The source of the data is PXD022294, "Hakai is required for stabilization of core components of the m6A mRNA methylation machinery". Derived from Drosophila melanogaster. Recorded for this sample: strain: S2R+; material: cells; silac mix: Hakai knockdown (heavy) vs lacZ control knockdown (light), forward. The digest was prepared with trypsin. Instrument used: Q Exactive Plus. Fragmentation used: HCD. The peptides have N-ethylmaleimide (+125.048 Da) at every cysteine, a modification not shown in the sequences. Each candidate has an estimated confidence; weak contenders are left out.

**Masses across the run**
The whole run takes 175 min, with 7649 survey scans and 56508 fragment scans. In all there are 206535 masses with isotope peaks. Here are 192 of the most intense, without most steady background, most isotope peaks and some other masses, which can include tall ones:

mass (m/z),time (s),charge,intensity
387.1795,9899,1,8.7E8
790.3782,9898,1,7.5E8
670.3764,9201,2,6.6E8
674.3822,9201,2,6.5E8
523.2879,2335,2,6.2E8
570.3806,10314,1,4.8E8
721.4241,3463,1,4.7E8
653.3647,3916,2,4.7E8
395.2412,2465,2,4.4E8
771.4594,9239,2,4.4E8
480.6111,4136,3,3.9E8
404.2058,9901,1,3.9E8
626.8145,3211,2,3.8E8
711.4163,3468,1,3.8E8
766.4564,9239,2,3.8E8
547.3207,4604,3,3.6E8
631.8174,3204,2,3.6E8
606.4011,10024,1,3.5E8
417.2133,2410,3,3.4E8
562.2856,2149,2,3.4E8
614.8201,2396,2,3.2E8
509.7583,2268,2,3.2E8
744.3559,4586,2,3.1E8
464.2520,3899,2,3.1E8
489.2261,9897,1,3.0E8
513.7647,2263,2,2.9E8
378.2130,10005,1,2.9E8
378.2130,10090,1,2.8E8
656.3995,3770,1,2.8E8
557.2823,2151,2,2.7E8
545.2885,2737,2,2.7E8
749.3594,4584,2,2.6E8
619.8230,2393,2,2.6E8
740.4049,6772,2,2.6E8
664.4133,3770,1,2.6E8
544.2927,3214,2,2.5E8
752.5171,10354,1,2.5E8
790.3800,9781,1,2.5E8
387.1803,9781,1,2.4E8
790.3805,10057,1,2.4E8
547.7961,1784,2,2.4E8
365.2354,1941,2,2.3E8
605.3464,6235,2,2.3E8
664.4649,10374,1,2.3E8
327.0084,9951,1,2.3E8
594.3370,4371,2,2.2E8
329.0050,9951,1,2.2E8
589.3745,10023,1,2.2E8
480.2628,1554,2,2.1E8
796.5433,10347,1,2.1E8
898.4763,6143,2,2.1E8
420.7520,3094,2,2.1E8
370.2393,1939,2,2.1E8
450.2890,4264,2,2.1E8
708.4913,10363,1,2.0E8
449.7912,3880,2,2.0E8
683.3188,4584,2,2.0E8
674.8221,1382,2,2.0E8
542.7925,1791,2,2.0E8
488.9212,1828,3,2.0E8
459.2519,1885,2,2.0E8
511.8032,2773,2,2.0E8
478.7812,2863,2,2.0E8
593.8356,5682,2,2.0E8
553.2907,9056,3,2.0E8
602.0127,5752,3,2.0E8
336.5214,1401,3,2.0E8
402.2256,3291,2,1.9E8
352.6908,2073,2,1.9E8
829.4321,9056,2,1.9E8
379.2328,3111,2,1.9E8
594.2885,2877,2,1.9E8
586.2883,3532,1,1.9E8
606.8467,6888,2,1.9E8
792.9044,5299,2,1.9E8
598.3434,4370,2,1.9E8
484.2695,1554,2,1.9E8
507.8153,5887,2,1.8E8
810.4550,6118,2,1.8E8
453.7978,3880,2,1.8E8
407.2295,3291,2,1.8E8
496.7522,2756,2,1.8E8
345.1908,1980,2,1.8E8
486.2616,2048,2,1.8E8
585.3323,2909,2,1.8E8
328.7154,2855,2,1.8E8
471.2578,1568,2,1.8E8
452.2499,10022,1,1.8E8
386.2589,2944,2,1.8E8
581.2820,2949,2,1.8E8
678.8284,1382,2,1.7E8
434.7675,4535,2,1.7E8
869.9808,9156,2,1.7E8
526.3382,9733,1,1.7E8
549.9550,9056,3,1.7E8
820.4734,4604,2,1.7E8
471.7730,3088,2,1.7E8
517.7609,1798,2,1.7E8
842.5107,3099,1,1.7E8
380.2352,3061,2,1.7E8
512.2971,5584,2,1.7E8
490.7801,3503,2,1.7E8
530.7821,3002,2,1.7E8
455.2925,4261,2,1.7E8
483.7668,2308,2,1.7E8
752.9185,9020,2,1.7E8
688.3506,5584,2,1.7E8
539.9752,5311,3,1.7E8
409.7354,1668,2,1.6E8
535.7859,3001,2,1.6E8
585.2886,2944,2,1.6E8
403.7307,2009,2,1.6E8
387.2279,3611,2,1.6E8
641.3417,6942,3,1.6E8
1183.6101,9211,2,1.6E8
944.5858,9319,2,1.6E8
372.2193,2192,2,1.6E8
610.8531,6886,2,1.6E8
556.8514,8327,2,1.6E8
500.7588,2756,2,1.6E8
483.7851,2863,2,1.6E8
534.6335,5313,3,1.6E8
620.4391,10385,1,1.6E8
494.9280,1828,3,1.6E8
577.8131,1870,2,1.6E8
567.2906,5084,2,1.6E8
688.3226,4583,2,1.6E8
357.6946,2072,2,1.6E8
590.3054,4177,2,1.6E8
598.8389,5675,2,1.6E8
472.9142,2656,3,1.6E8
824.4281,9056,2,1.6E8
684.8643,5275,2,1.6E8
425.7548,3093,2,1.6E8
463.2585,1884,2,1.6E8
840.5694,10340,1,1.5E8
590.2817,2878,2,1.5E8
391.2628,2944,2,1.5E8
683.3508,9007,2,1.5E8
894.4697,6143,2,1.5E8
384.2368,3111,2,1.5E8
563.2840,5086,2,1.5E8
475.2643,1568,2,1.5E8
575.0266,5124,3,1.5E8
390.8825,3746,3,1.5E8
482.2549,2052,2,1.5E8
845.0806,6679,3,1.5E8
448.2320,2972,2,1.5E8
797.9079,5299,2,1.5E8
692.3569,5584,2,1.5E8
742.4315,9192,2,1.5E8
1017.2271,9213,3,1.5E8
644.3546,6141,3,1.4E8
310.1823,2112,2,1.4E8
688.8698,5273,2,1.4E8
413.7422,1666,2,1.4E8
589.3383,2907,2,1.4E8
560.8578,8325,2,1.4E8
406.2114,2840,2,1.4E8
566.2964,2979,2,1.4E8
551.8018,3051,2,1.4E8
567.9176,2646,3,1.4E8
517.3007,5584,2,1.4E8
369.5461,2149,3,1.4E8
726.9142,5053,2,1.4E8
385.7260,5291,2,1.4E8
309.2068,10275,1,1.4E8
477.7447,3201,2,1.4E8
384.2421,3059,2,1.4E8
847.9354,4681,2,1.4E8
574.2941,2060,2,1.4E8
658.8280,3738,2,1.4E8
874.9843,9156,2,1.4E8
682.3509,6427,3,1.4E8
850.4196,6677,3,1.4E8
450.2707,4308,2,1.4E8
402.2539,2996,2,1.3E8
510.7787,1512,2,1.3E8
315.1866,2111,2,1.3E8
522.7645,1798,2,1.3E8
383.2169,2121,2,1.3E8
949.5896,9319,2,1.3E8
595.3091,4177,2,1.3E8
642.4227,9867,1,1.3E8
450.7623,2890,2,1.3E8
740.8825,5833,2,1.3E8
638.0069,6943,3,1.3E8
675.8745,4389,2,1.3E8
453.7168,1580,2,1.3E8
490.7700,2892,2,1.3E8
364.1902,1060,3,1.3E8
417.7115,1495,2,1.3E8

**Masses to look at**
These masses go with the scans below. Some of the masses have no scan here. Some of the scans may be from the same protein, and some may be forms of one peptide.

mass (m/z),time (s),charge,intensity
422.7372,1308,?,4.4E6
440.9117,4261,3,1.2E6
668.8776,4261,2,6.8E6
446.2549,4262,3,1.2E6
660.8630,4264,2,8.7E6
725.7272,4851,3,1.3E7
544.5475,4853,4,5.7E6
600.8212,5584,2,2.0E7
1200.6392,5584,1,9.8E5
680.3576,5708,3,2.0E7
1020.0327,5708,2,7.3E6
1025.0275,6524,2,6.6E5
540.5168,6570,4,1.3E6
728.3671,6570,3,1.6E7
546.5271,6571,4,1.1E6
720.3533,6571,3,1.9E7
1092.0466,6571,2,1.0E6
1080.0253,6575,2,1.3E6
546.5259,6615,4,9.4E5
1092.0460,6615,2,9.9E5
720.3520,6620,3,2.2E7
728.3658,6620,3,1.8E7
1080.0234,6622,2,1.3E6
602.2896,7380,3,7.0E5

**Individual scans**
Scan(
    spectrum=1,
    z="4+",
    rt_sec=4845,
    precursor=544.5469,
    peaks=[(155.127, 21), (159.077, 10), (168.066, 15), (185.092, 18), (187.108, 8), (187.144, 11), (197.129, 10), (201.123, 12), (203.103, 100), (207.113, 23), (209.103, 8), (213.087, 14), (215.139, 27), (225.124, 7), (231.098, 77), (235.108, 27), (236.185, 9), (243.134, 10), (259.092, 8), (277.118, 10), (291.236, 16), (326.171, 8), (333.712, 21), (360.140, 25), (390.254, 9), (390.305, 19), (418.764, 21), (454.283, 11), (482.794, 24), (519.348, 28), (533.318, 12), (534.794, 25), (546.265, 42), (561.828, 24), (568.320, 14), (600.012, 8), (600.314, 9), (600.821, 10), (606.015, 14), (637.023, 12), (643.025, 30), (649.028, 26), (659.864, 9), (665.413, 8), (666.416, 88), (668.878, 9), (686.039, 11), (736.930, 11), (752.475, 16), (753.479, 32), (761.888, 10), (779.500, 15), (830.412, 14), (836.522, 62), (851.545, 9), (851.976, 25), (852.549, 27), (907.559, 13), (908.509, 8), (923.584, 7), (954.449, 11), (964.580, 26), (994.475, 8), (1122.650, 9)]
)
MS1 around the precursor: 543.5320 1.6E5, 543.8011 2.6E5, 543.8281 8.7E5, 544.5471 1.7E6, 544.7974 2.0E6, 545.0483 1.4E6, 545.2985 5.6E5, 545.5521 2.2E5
Call: TEELTEK(+8)DVGTGAGLFEVK(+8)K(+8)
Confidence: 0.99
Alternatives: n/a
Source protein: T-complex protein 1 subunit gamma (CCT3, P48605)
Fragment annotation:
a2	203.103
y5	666.416
b2	231.098
y7	836.522
y4	519.348
internal-LT	215.139
y9	964.580
y18^3+	649.028
y16^2+	851.976
b3	360.140
y9^2+	482.794
y11^2+	561.828
y5^2+	333.712
y1	155.127
y7^2+	418.764
y3	390.305
y2	291.236
y6	779.500
y16^3+	568.320
b2-H2O	213.087
y17^3+	606.015
y8	907.559
y10^2+	533.318
y8^2+	454.283
y3-NH3^2+	187.144
b8	954.449
y14^2+	736.930
internal-FE	277.118
internal-GT	159.077
internal-LT-H2O	197.129
internal-EL	243.134
internal-VK(+8)	236.185
y13^2+	668.878
y6^2+	390.254
y11	1122.650
internal-EE	259.092
y17^2+	908.509
internal-EL-H2O	225.124

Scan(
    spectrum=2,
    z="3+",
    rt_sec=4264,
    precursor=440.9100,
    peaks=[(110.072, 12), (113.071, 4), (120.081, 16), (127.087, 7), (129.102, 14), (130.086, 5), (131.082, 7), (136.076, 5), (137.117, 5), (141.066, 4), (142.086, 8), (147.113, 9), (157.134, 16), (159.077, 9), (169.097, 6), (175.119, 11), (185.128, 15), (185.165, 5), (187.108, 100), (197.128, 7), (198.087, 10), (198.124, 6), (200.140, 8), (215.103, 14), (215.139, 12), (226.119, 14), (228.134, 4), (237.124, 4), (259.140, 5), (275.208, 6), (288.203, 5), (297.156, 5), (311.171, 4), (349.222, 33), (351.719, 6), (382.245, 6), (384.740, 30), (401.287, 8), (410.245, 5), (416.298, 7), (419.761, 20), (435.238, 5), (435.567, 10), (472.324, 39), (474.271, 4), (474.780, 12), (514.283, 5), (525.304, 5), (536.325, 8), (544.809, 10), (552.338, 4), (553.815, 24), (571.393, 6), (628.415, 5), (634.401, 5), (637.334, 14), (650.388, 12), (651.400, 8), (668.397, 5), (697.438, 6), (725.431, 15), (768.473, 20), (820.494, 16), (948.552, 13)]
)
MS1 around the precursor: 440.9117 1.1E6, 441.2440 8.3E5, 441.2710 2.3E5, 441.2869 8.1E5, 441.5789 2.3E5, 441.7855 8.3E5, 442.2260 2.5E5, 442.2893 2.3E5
Call: DVGTGAGLFEVKK
Confidence: 0.99
Alternatives: n/a
Source protein: T-complex protein 1 subunit gamma (CCT3, P48605)
Fragment annotation:
a2	187.108
y11^2+	553.815
y7	820.494
imm(F)	120.081
b2	215.103
y1-H2O	129.102
y9	948.552
y5	650.388
y9^2+	474.780
y11-H2O^2+	544.809
y1	147.113
y2	275.208
y10^2+	525.304
y1-NH3	130.086
precursor-NH3^3+	435.238

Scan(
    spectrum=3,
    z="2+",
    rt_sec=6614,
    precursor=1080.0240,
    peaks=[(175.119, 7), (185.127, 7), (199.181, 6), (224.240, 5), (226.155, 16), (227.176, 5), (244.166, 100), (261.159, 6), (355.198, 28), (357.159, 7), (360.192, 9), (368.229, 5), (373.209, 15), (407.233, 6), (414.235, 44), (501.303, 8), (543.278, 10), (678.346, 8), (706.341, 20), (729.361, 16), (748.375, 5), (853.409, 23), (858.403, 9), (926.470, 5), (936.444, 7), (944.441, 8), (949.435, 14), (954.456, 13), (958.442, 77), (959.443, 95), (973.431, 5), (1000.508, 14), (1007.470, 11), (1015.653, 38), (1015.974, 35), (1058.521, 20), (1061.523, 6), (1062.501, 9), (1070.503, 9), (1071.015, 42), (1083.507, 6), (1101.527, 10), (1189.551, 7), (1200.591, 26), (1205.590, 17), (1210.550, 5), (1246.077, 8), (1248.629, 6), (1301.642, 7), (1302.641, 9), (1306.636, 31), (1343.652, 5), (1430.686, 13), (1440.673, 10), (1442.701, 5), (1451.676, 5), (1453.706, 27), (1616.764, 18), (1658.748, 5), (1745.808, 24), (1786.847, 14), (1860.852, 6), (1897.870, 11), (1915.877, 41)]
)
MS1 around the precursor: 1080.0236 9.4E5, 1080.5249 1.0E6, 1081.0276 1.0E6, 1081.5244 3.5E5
Call: KIGDEYFTFVTECKEPK
Confidence: 0.99
Alternatives: n/a
Source protein: T-complex protein 1 subunit gamma (CCT3, P48605)
Fragment annotation:
y2	244.166
y7	959.443
b15^2+	958.442
b4	414.235
precursor-H2O^2+	1071.015
b15	1915.877
y16^2+	1015.974
y10	1306.636
y3-H2O	355.198
y11	1453.706
b10	1200.591
y13	1745.808
b7	853.409
y8	1058.521
b6	706.341
y12	1616.764
y9	1205.590
y5	729.361
y2-H2O	226.155
y3	373.209
b15-H2O^2+	949.435
b14	1786.847
b12	1430.686
b8	954.456
b15-H2O	1897.870
y16-NH3^2+	1007.470
b9	1101.527
b5	543.278
b11 M+1	1302.641
y6	858.403
a6	678.346
y4	501.303
b8-H2O	936.444
b11	1301.642
internal-CK	357.159
y14	1860.852
b9-H2O	1083.507
b13	1658.748

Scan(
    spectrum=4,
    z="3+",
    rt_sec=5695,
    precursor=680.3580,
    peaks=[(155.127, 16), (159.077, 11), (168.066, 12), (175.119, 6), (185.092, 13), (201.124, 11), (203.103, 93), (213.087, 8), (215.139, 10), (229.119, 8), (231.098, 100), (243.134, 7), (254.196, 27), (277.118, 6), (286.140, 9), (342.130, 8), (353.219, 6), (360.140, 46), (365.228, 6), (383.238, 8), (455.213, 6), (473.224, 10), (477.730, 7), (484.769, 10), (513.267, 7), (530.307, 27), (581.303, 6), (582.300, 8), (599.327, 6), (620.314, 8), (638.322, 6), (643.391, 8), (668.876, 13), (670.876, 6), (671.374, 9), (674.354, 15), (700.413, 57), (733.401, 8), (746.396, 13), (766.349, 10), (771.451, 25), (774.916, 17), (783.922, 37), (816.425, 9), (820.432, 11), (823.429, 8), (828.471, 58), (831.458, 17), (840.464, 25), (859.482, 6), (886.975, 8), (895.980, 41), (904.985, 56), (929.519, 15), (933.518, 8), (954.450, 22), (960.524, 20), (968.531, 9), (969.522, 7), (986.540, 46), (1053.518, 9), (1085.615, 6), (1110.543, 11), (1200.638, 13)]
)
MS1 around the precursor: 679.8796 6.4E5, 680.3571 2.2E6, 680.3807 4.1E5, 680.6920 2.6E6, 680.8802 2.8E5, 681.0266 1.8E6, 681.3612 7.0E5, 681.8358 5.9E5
Compared with scan 1, the neutral mass is about 136.11 Da lighter. Recurring here: that scan's b2, b3, b8 and y1. Shifted by that mass: that scan's y3 to 254.196 (y2 here), y4 to 383.238 (y3 here), y5 to 530.307 (y4 here), y6 to 643.391 (y5 here), y7 to 700.413 (y6 here).
Call: TEELTEK(+8)DVGTGAGLFEVK(+8)
Confidence: 0.99
Alternatives: n/a
Source protein: T-complex protein 1 subunit gamma (CCT3, P48605)
Fragment annotation:
b2	231.098
a2	203.103
y8	828.471
y6	700.413
y17^2+	904.985
y10	986.540
b3	360.140
y17-H2O^2+	895.980
y15^2+	783.922
y4	530.307
y2	254.196
y16^2+	840.464
y7	771.451
b8	954.450
y16-H2O^2+	831.458
y15-H2O^2+	774.916
y1	155.127
precursor-H2O^3+	674.354
y9	929.519
y13^2+	668.876
y12	1200.638
internal-GT	159.077
b10	1110.543
internal-EV-CO	201.124
internal-LT	215.139
b4	473.224
y10-H2O^2+	484.769
y10-H2O	968.531
b9	1053.518
internal-EV	229.119
b2-H2O	213.087
y5	643.391
b3-H2O	342.130
y3	383.238
y14^2+	733.401
b8^2+	477.730
internal-EL	243.134
y11	1085.615
internal-FE	277.118
y3-H2O	365.228
b4-H2O	455.213

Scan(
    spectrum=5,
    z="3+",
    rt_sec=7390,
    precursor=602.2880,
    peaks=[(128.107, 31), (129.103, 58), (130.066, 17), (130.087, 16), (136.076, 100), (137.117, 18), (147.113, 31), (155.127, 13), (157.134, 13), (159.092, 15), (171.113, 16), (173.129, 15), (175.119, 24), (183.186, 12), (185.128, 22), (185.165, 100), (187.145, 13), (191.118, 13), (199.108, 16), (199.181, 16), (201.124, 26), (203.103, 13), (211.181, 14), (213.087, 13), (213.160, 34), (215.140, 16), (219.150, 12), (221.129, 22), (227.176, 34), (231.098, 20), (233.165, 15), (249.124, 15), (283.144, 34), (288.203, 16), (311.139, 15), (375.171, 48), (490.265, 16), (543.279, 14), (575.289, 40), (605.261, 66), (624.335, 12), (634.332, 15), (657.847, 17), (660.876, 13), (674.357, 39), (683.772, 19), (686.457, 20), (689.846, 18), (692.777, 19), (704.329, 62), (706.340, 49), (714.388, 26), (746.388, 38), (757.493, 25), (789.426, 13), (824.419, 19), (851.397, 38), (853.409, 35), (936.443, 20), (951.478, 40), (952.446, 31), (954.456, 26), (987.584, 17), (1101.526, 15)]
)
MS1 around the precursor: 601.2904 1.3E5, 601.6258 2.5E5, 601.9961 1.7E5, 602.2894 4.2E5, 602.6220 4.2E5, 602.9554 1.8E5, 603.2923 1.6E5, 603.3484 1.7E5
Against scan 3, the neutral mass is about 354.19 Da lighter. Shared peaks include that scan's b5, b6, b7, b8 and b9. Moved by the same mass: scan 3's y4 to 147.113 (y1 here), y5 to 375.171 (y2 here), y7 to 605.261 (y4 here), y8 to 704.329 (y5 here), y9 to 851.397 (y6 here).
Call: KIGDEYFTFVTECK
Confidence: 0.99
Alternatives: n/a
Source protein: T-complex protein 1 subunit gamma (CCT3, P48605)
Fragment annotation:
imm(Y)	136.076
y4	605.261
y5	704.329
y1-H2O	129.103
b6	706.340
y2	375.171
y6	851.397
b7	853.409
y7	952.446
y1	147.113
b8	954.456
b8-H2O	936.443
b4-NH3^2+	199.108
y1-NH3	130.087
b9	1101.526
b5	543.279

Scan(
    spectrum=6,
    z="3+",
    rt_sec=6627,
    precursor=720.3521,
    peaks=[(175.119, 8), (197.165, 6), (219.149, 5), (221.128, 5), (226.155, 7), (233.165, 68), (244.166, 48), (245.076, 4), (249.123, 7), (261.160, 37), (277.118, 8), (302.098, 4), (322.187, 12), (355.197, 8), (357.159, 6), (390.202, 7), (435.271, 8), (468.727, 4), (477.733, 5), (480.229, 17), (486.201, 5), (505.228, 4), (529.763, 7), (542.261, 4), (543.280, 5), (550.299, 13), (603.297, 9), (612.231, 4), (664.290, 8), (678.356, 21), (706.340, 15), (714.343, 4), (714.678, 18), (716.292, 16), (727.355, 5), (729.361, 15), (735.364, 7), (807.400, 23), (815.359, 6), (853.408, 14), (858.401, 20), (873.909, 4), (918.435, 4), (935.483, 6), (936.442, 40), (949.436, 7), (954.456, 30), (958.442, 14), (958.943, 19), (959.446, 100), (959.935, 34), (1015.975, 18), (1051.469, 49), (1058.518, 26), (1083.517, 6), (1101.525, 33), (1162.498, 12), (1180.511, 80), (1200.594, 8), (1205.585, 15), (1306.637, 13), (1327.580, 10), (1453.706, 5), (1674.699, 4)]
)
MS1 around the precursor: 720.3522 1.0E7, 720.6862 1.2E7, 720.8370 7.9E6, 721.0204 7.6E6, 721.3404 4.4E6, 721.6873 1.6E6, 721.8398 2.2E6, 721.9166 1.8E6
The same neutral mass as scan 3, at another charge and at about the same time. The peaks in common include scan 3's y5, y6, y7, y8, y9, y10, y11 and y16^2+.
Call: KIGDEYFTFVTECKEPK
Confidence: 0.99
Alternatives: n/a
Source protein: T-complex protein 1 subunit gamma (CCT3, P48605)
Fragment annotation:
y7	959.446
y2	244.166
b8-H2O	936.442
b9	1101.525
b8	954.456
y8	1058.518
y6	858.401
b15^2+ M+1	958.943
y16^2+	1015.975
precursor-NH3^3+	714.678
y7^2+	480.229
y9	1205.585
b6	706.340
y5	729.361
b7	853.408
b15^2+	958.442
y10	1306.637
y9^2+	603.297
b10	1200.594
y3-H2O	355.197
y8^2+	529.763
b15-H2O^2+	949.436
internal-FT	249.123
y2-H2O	226.155
internal-CK	357.159
b9-H2O	1083.517
b8^2+	477.733
b5	543.280
internal-ECK	486.201
internal-FT-CO	221.128
y11^2+	727.355
y11	1453.706
precursor-H2O^3+	714.343
b8-H2O^2+	468.727
internal-GDE	302.098
internal-DE	245.076
b9-H2O^2+	542.261
Probable co-eluting peptide: LFEDEEQDLFR, charge 2, m/z 720.84; its peaks: y1 175.119, b2 261.160, y2 322.187, b3 390.202, y3 435.271, b4 505.228, y4 550.299, y5 678.356, y6 807.400, y8 1051.469, y9 1180.511, y10 1327.580

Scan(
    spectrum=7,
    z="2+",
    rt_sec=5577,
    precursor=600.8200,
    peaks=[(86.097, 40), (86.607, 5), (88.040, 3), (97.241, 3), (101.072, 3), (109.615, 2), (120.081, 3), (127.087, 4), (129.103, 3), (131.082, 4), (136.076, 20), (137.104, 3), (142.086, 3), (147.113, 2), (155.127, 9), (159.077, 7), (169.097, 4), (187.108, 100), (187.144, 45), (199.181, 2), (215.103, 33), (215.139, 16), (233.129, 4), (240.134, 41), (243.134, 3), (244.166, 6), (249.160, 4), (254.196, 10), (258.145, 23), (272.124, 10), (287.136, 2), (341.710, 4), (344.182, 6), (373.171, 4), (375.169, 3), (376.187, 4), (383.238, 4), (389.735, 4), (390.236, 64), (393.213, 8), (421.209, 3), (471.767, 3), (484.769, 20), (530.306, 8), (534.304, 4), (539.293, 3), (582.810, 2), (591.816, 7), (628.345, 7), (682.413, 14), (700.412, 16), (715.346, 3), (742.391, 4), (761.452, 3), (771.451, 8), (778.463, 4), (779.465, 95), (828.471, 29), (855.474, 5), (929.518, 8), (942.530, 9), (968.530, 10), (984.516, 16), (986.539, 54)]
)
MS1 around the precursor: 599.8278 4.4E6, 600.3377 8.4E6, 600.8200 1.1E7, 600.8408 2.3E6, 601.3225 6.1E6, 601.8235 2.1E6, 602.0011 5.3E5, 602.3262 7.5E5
Against scan 4, the neutral mass is about 838.43 Da lighter. Shared peaks include that scan's y2, y3, y4, y6, y7, y8, y9 and y10. Shifted by that mass: scan 4's b10 to 272.124 (b3 here).
Call: DVGTGAGLFEVK(+8)
Confidence: 0.99
Alternatives: n/a
Source protein: T-complex protein 1 subunit gamma (CCT3, P48605)
Fragment annotation:
a2	187.108
y10	986.539
internal-VGT-H2O	240.134
imm(L/I)	86.097
b2	215.103
y8	828.471
internal-VGT	258.145
y10-H2O^2+	484.769
y6	700.412
b3	272.124
y2	254.196
y10-H2O	968.530
y1	155.127
y7	771.451
y9	929.518
y4	530.306
precursor-H2O^2+	591.816
internal-GT	159.077
y11-H2O^2+	534.304
b4	373.171
y3	383.238
internal-GT-CO	131.082
internal-FEV	376.187
imm(F)	120.081
a1	88.040
internal-GTGA	287.136

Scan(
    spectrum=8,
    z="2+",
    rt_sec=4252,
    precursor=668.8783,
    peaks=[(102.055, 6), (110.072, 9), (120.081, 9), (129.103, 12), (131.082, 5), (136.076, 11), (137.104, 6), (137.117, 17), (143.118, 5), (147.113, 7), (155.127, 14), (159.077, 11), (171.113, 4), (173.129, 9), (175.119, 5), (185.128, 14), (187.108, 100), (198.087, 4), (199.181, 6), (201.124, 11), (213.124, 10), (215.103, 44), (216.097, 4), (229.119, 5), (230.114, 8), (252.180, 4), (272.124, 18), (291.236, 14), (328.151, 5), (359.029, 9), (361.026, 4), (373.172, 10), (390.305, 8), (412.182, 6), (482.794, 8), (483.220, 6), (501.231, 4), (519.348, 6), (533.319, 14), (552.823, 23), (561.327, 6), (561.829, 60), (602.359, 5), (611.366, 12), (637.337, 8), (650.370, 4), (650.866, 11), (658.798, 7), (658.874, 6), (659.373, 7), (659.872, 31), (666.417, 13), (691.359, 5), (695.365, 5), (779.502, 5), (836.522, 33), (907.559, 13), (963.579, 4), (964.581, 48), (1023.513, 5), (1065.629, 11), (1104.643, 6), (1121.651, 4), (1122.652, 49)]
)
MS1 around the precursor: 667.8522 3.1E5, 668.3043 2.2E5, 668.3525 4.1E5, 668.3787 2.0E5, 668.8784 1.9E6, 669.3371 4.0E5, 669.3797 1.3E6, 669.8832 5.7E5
Compared with scan 2, the neutral mass is about 16.03 Da heavier. The peaks in common include scan 2's b2. Moved by the same mass, divided by the ion's charge: that scan's y2 to 291.236, y5 to 666.417, y7 to 836.522, y9 to 964.581, y9^2+ to 482.794.
Call: DVGTGAGLFEVK(+8)K(+8)
Confidence: 0.99
Alternatives: n/a
Source protein: T-complex protein 1 subunit gamma (CCT3, P48605)
Fragment annotation:
a2	187.108
y11^2+	561.829
y11	1122.652
y9	964.581
b2	215.103
y7	836.522
precursor-H2O^2+	659.872
y11-H2O^2+	552.823
b3	272.124
y1-H2O	137.117
y1	155.127
y10^2+	533.319
y2	291.236
y8	907.559
y5	666.417
y12^2+	611.366
internal-GT	159.077
internal-EV-CO	201.124
y10	1065.629
b4	373.172
imm(F)	120.081
internal-TGA	230.114
y9^2+	482.794
y3	390.305
y4	519.348
y11-H2O	1104.643
b6-H2O	483.220
imm(E)	102.055
b5-H2O	412.182
internal-GT-CO	131.082
internal-EV	229.119
y12-H2O^2+	602.359
y6	779.502
internal-GL-CO	143.118
internal-GTG-H2O	198.087
b6	501.231
internal-GL	171.113
internal-GTG	216.097

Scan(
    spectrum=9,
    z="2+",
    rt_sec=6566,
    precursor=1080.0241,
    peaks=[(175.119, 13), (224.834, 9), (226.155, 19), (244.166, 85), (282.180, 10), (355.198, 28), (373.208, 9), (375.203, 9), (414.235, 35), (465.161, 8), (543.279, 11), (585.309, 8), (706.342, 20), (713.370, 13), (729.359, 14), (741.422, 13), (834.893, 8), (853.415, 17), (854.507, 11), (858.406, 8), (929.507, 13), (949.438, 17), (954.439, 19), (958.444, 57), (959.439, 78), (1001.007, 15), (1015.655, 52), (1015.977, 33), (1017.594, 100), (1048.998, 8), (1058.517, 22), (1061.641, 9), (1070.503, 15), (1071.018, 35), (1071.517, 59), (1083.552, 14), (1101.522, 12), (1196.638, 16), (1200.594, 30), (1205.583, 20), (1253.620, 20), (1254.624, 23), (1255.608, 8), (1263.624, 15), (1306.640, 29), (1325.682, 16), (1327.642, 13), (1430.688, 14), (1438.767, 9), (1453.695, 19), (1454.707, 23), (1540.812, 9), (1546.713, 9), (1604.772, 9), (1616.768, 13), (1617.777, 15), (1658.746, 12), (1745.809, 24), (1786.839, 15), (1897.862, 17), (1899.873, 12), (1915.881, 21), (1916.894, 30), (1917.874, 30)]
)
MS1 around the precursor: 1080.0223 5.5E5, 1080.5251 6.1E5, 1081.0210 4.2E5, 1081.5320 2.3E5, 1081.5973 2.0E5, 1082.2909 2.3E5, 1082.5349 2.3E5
The same precursor as scan 3. Shared peaks include scan 3's y6, y8, y9, y10, y11, y12, y13 and y16^2+.
Call: KIGDEYFTFVTECKEPK
Confidence: 0.99
Alternatives: n/a
Source protein: T-complex protein 1 subunit gamma (CCT3, P48605)
Fragment annotation:
y2	244.166
precursor-NH3^2+	1071.517
b15^2+	958.444
precursor-H2O^2+	1071.018
b4	414.235
y16^2+	1015.977
b15 M+1	1916.894
y15	1917.874
b10	1200.594
y10	1306.640
y3-H2O	355.198
y13	1745.809
y11 M+1	1454.707
y8	1058.517
b15	1915.881
y9	1205.583
b6	706.342
y11	1453.695
y2-H2O	226.155
b15-H2O	1897.862
b7	853.415
b15-H2O^2+	949.438
b14	1786.839
y12 M+1	1617.777
b12	1430.688
y5	729.359
y12	1616.768
b13	1658.746
b9	1101.522
b5	543.279
b3-NH3	282.180
y3	373.208
y6	858.406
internal-GDEY	465.161

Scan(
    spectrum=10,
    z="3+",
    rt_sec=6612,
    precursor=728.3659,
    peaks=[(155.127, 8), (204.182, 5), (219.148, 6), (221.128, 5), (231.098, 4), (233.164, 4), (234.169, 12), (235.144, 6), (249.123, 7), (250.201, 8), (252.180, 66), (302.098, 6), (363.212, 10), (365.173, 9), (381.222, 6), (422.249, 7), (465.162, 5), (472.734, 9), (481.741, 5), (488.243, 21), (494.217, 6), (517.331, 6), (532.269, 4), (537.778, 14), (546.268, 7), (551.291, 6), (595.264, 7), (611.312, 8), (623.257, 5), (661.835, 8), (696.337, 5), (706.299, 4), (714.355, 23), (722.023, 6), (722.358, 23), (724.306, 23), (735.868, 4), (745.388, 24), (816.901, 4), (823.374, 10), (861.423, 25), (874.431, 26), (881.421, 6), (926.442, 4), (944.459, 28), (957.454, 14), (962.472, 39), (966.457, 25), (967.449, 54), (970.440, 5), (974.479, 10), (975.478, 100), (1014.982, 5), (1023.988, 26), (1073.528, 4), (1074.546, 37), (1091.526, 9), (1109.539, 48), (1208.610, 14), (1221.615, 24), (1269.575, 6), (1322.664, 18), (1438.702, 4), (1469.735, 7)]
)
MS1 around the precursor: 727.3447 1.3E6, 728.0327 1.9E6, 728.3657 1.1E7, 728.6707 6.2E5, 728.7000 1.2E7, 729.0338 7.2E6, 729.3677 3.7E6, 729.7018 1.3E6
Call: K(+8)IGDEYFTFVTECK(+8)EPK(+8)
Confidence: 0.99
Alternatives: n/a
Source protein: T-complex protein 1 subunit gamma (CCT3, P48605)
Fragment annotation:
y7	975.478
y2	252.180
y15^2+	967.449
b9	1109.539
b8	962.472
y8	1074.546
b8-H2O	944.459
y6	874.431
y16^2+	1023.988
b15^2+	966.457
b7	861.423
y5	745.388
y9	1221.615
b6	714.355
precursor-H2O^3+	722.358
y7^2+	488.243
y10	1322.664
y8^2+	537.778
b10	1208.610
y2-H2O	234.169
y3-H2O	363.212
b9-H2O	1091.526
internal-CK(+8)	365.173
b8-H2O^2+	472.734
y10^2+	661.835
y1	155.127
y9^2+	611.312
b2	250.201
y11	1469.735
b9-H2O^2+	546.268
b4	422.249
internal-FT	249.123
internal-TECK(+8)	595.264
y13^2+	881.421
y3	381.222
y4	517.331
internal-ECK(+8)	494.217
b5	551.291
internal-GDE	302.098
internal-GDEY	465.162
internal-FT-CO	221.128
b8^2+	481.741
b16^2+	1014.982
internal-ECK(+8)E	623.257
internal-TE	231.098
b12	1438.702
y12^2+	816.901

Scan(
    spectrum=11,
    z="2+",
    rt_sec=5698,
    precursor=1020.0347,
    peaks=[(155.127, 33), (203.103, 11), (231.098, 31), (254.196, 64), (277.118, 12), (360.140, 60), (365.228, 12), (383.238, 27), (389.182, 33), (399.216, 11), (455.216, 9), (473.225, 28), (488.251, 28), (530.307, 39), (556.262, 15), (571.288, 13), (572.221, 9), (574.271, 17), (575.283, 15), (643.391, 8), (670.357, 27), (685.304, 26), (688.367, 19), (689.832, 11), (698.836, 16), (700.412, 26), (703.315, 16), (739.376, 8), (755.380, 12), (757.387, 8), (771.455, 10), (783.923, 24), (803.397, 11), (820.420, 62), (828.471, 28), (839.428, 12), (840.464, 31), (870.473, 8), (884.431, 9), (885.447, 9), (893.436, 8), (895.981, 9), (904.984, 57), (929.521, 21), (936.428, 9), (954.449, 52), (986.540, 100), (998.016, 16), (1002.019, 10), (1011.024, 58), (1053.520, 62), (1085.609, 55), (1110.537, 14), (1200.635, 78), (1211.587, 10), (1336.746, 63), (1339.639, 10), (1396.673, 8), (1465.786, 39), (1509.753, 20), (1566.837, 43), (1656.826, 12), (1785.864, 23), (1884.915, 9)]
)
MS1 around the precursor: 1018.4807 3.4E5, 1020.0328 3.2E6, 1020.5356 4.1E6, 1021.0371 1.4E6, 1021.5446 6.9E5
The same neutral mass as scan 4, in a different charge state and at about the same time. Recurring here: that scan's y8, y9, y10, y11, y12, y15^2+, y16^2+ and y17^2+.
Call: TEELTEK(+8)DVGTGAGLFEVK(+8)
Confidence: 0.99
Alternatives: n/a
Source protein: T-complex protein 1 subunit gamma (CCT3, P48605)
Fragment annotation:
y10	986.540
y12	1200.635
y2	254.196
y13	1336.746
b9	1053.520
b3	360.140
precursor-H2O^2+	1011.024
y17^2+	904.984
y11	1085.609
b8	954.449
y15	1566.837
y14	1465.786
y4	530.307
y1	155.127
y16^2+	840.464
b2	231.098
y8	828.471
b4	473.225
y3	383.238
y6	700.412
b6-H2O	685.304
y15^2+	783.923
b17	1785.864
y9	929.521
b15	1509.753
b5	574.271
b6	703.315
b14^2+	698.836
b5-H2O	556.262
b10	1110.537
b16	1656.826
b7	839.428
y3-H2O	365.228
b15^2+	755.380
internal-FE	277.118
b14-H2O^2+	689.832
a2	203.103
b11	1211.587
y7	771.455
b13	1339.639
b17-H2O^2+	884.431
b4-H2O	455.216
y17-H2O^2+	895.981
y5	643.391
b14	1396.673
b17^2+	893.436

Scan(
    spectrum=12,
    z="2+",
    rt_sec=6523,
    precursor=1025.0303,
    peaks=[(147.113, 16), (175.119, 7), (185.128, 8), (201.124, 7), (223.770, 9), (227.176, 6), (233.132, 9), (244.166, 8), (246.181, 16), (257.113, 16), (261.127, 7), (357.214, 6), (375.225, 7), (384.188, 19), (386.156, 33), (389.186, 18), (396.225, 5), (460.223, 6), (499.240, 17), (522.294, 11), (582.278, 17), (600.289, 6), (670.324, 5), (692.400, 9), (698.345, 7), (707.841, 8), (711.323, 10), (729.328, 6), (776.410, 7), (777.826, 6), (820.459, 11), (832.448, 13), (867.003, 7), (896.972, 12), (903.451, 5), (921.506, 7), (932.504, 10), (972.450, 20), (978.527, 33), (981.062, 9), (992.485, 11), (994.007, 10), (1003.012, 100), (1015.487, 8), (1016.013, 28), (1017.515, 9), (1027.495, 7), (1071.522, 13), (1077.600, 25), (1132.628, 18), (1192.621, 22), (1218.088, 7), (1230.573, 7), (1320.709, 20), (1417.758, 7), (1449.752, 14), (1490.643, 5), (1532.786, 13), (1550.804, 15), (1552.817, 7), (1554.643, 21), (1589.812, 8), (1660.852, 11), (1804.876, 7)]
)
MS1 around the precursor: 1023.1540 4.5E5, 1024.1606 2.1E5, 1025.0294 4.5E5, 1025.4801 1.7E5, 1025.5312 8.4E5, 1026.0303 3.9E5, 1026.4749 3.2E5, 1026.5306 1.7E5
Call: (+26)-TEELTEKDVGTGAGLFEVK
Confidence: 0.85
Alternatives: n/a
Source protein: T-complex protein 1 subunit gamma (CCT3, P48605)
Fragment annotation:
y10	978.527
b3	386.156
precursor-H2O^2+	1016.013
y11	1077.600
y12	1192.621
y13	1320.709
b8	972.450
b4	499.240
b5-H2O	582.278
y2	246.181
y1	147.113
b2	257.113
y15	1550.804
y14	1449.752
y16^2+	832.448
y15-H2O	1532.786
b9	1071.522
y17^2+	896.972
y4	522.294
y8	820.459
b6-H2O	711.323
y6	692.400
b14^2+	707.841
y9	921.506
y3	375.225
b5	600.289
b6	729.328
y3-H2O	357.214
b13-H2O^2+	670.324

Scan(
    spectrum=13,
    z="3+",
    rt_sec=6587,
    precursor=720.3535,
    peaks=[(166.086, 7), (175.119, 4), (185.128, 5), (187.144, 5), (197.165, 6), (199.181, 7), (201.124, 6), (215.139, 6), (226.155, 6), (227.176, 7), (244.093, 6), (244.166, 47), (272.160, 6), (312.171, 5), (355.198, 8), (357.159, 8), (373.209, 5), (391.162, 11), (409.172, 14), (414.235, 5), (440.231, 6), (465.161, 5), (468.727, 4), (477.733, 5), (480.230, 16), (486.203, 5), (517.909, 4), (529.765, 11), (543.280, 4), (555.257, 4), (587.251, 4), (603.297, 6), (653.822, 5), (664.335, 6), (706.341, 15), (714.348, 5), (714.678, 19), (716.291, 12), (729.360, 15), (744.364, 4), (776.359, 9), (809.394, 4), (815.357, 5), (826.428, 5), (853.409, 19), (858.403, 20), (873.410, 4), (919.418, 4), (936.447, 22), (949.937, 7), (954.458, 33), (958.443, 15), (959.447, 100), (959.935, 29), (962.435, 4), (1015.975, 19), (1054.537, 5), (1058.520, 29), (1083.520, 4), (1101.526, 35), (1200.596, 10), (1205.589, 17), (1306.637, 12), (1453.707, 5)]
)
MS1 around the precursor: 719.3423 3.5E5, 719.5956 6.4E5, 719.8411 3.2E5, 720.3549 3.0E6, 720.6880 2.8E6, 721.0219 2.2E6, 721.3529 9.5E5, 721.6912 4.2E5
Same precursor as scan 6. Recurring here: that scan's y7^2+, y8, y8^2+, y9, y9^2+, y10, y11 and y16^2+.
Call: KIGDEYFTFVTECKEPK
Confidence: 0.99
Alternatives: n/a
Source protein: T-complex protein 1 subunit gamma (CCT3, P48605)
Fragment annotation:
y7	959.447
y2	244.166
b9	1101.526
b8	954.458
y8	1058.520
b8-H2O	936.447
y6	858.403
precursor-NH3^3+	714.678
b7	853.409
y16^2+	1015.975
y9	1205.589
y7^2+	480.230
y5	729.360
b15^2+	958.443
b6	706.341
y10	1306.637
y8^2+	529.765
b10	1200.596
y3-H2O	355.198
internal-CK	357.159
b15-NH3^2+	949.937
y2-H2O	226.155
y9^2+	603.297
internal-VT	201.124
y10^2+	653.822
y11	1453.707
b4	414.235
precursor-H2O^3+	714.348
b8^2+	477.733
internal-ECK	486.203
internal-GDEY	465.161
y3	373.209
b9-H2O	1083.520
internal-TECK	587.251
b8-H2O^2+	468.727
y13^2+	873.410
b5	543.280

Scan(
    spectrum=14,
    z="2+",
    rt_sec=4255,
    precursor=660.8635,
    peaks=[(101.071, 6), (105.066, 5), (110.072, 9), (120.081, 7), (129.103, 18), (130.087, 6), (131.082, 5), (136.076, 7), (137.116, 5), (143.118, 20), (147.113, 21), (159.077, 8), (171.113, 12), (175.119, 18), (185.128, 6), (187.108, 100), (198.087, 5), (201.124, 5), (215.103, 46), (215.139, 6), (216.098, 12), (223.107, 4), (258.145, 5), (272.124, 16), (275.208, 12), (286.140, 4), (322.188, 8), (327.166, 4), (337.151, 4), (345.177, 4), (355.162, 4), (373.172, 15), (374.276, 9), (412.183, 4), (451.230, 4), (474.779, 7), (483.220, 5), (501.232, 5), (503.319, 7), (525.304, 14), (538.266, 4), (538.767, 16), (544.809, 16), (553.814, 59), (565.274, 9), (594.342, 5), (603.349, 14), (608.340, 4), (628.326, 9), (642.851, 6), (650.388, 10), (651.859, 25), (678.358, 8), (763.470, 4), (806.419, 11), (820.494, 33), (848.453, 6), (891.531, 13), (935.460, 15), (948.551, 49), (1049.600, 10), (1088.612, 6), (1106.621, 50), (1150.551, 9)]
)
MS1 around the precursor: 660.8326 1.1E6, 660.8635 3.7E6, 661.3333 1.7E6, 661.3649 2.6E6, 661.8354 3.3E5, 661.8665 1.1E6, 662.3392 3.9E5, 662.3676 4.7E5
Same neutral mass as scan 2, in a different charge state and at about the same time. Shared peaks include that scan's y1, y2, y5, y7, y9, y9^2+, y10^2+ and y11^2+.
Call: DVGTGAGLFEVKK
Confidence: 0.99
Alternatives: n/a
Source protein: T-complex protein 1 subunit gamma (CCT3, P48605)
Fragment annotation:
a2	187.108
y11^2+	553.814
y11	1106.621
y9	948.551
b2	215.103
y7	820.494
precursor-H2O^2+	651.859
y1	147.113
internal-GL-CO	143.118
y1-H2O	129.103
y11-H2O^2+	544.809
b3	272.124
b4	373.172
y10^2+	525.304
y12^2+	603.349
y8	891.531
internal-GTG	216.098
internal-GL	171.113
y2	275.208
y10	1049.600
y5	650.388
y3	374.276
internal-GT	159.077
y9^2+	474.779
y4	503.319
imm(F)	120.081
y11-H2O	1088.612
y1-NH3	130.087
y12-H2O^2+	594.342
internal-VGT	258.145
internal-GT-CO	131.082
b6-H2O	483.220
b6	501.232
internal-GTG-H2O	198.087
b5-H2O	412.183
b4-H2O	355.162
a4	345.177
y6	763.470

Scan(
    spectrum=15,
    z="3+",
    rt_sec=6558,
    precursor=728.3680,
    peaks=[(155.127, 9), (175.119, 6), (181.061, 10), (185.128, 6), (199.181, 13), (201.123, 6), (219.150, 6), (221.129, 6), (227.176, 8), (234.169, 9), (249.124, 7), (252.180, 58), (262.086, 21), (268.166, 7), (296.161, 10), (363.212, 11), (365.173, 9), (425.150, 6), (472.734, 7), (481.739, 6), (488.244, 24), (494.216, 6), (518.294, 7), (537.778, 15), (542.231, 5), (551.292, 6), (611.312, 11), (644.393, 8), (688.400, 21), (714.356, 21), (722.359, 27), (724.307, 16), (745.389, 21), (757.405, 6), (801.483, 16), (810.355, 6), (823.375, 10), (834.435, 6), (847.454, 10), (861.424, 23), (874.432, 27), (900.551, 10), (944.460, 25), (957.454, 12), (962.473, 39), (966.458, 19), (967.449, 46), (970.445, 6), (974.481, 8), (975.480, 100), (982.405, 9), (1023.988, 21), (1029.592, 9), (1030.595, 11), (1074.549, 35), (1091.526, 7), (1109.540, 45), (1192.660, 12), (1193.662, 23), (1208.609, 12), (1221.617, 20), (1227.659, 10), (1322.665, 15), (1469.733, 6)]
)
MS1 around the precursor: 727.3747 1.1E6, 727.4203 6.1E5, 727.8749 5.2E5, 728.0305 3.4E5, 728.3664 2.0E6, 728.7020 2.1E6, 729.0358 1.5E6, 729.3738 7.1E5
The same precursor as scan 10. Recurring here: that scan's y8, y8^2+, y9, y9^2+, y10, y11, y15^2+ and y16^2+.
Call: K(+8)IGDEYFTFVTECK(+8)EPK(+8)
Confidence: 0.99
Alternatives: n/a
Source protein: T-complex protein 1 subunit gamma (CCT3, P48605)
Fragment annotation:
y7	975.480
y2	252.180
y15^2+	967.449
b9	1109.540
b8	962.473
y8	1074.549
y6	874.432
precursor-H2O^3+	722.359
b8-H2O	944.460
y7^2+	488.244
b7	861.424
b6	714.356
y5	745.389
y16^2+	1023.988
y9	1221.617
b15^2+	966.458
y10	1322.665
y8^2+	537.778
b10	1208.609
y9^2+	611.312
y3-H2O	363.212
internal-CK(+8)	365.173
y1	155.127
y2-H2O	234.169
b9-H2O	1091.526
b8-H2O^2+	472.734
internal-FT	249.124
b8^2+	481.739
y11	1469.733
internal-ECK(+8)	494.216
internal-VT	201.123
b5	551.292
internal-FT-CO	221.129

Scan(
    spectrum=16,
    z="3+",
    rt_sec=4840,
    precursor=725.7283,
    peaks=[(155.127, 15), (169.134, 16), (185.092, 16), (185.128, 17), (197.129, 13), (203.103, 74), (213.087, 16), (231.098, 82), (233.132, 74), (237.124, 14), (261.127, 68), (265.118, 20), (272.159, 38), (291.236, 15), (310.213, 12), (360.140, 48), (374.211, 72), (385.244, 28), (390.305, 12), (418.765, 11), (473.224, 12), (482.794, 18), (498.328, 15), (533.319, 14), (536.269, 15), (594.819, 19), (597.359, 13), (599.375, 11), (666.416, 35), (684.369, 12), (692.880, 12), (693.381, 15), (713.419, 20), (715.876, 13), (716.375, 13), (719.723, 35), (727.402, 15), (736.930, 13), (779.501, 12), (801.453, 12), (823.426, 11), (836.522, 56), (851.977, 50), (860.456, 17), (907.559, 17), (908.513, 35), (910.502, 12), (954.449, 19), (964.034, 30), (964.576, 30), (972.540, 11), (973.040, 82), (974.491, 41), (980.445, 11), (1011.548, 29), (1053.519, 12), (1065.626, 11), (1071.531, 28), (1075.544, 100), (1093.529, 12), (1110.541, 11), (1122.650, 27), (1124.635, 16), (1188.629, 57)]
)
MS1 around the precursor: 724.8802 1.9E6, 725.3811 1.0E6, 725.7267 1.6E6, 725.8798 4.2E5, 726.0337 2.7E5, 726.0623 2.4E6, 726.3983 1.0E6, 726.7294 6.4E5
The same neutral mass as scan 1, in a different charge state and at about the same time. The peaks in common include scan 1's y8, y9, y9^2+, y10^2+, y11, y14^2+, y16^2+ and y17^2+.
Call: TEELTEK(+8)DVGTGAGLFEVK(+8)K(+8)
Confidence: 0.99
Alternatives: n/a
Source protein: T-complex protein 1 subunit gamma (CCT3, P48605)
Fragment annotation:
b2	231.098
y18^2+	973.040
a2	203.103
y7	836.522
y16^2+	851.977
b3	360.140
y5	666.416
precursor-H2O^3+	719.723
y17^2+	908.513
y18-H2O^2+	964.034
y9	964.576
y11	1122.650
b8	954.449
y9^2+	482.794
y8	907.559
b2-H2O	213.087
y2	291.236
y1	155.127
y10^2+	533.319
y14^2+	736.930
y15^2+	801.453
b4	473.224
y3	390.305
b9	1053.519
y6	779.501
y10	1065.626
y7^2+	418.765
b10	1110.541

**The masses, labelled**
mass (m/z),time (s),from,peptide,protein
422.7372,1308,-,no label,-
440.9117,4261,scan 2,DVGTGAGLFEVKK,CCT3
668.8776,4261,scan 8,DVGTGAGLFEVK(+8)K(+8),CCT3
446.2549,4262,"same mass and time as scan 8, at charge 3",DVGTGAGLFEVK(+8)K(+8),CCT3
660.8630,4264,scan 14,DVGTGAGLFEVKK,CCT3
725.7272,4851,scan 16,TEELTEK(+8)DVGTGAGLFEVK(+8)K(+8),CCT3
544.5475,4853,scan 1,TEELTEK(+8)DVGTGAGLFEVK(+8)K(+8),CCT3
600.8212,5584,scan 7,DVGTGAGLFEVK(+8),CCT3
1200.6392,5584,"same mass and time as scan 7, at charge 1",DVGTGAGLFEVK(+8),CCT3
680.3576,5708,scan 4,TEELTEK(+8)DVGTGAGLFEVK(+8),CCT3
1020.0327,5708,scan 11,TEELTEK(+8)DVGTGAGLFEVK(+8),CCT3
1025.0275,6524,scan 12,(+26)-TEELTEKDVGTGAGLFEVK,CCT3
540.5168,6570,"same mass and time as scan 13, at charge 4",KIGDEYFTFVTECKEPK,CCT3
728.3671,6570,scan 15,K(+8)IGDEYFTFVTECK(+8)EPK(+8),CCT3
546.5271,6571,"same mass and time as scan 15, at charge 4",K(+8)IGDEYFTFVTECK(+8)EPK(+8),CCT3
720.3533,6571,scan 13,KIGDEYFTFVTECKEPK,CCT3
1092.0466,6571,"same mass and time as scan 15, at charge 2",K(+8)IGDEYFTFVTECK(+8)EPK(+8),CCT3
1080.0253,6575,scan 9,KIGDEYFTFVTECKEPK,CCT3
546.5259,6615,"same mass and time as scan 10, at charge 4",K(+8)IGDEYFTFVTECK(+8)EPK(+8),CCT3
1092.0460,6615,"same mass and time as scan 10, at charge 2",K(+8)IGDEYFTFVTECK(+8)EPK(+8),CCT3
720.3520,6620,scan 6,KIGDEYFTFVTECKEPK,CCT3
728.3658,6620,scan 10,K(+8)IGDEYFTFVTECK(+8)EPK(+8),CCT3
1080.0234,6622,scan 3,KIGDEYFTFVTECKEPK,CCT3
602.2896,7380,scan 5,KIGDEYFTFVTECK,CCT3

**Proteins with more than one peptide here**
- Scans 1, 2, 3, 4, 5, 6, 7, 8, 9, 10, 11, 12, 13, 14, 15 and 16: 6 peptides of T-complex protein 1 subunit gamma (CCT3, P48605). These scans cover residues 337-372 of its 544 residues.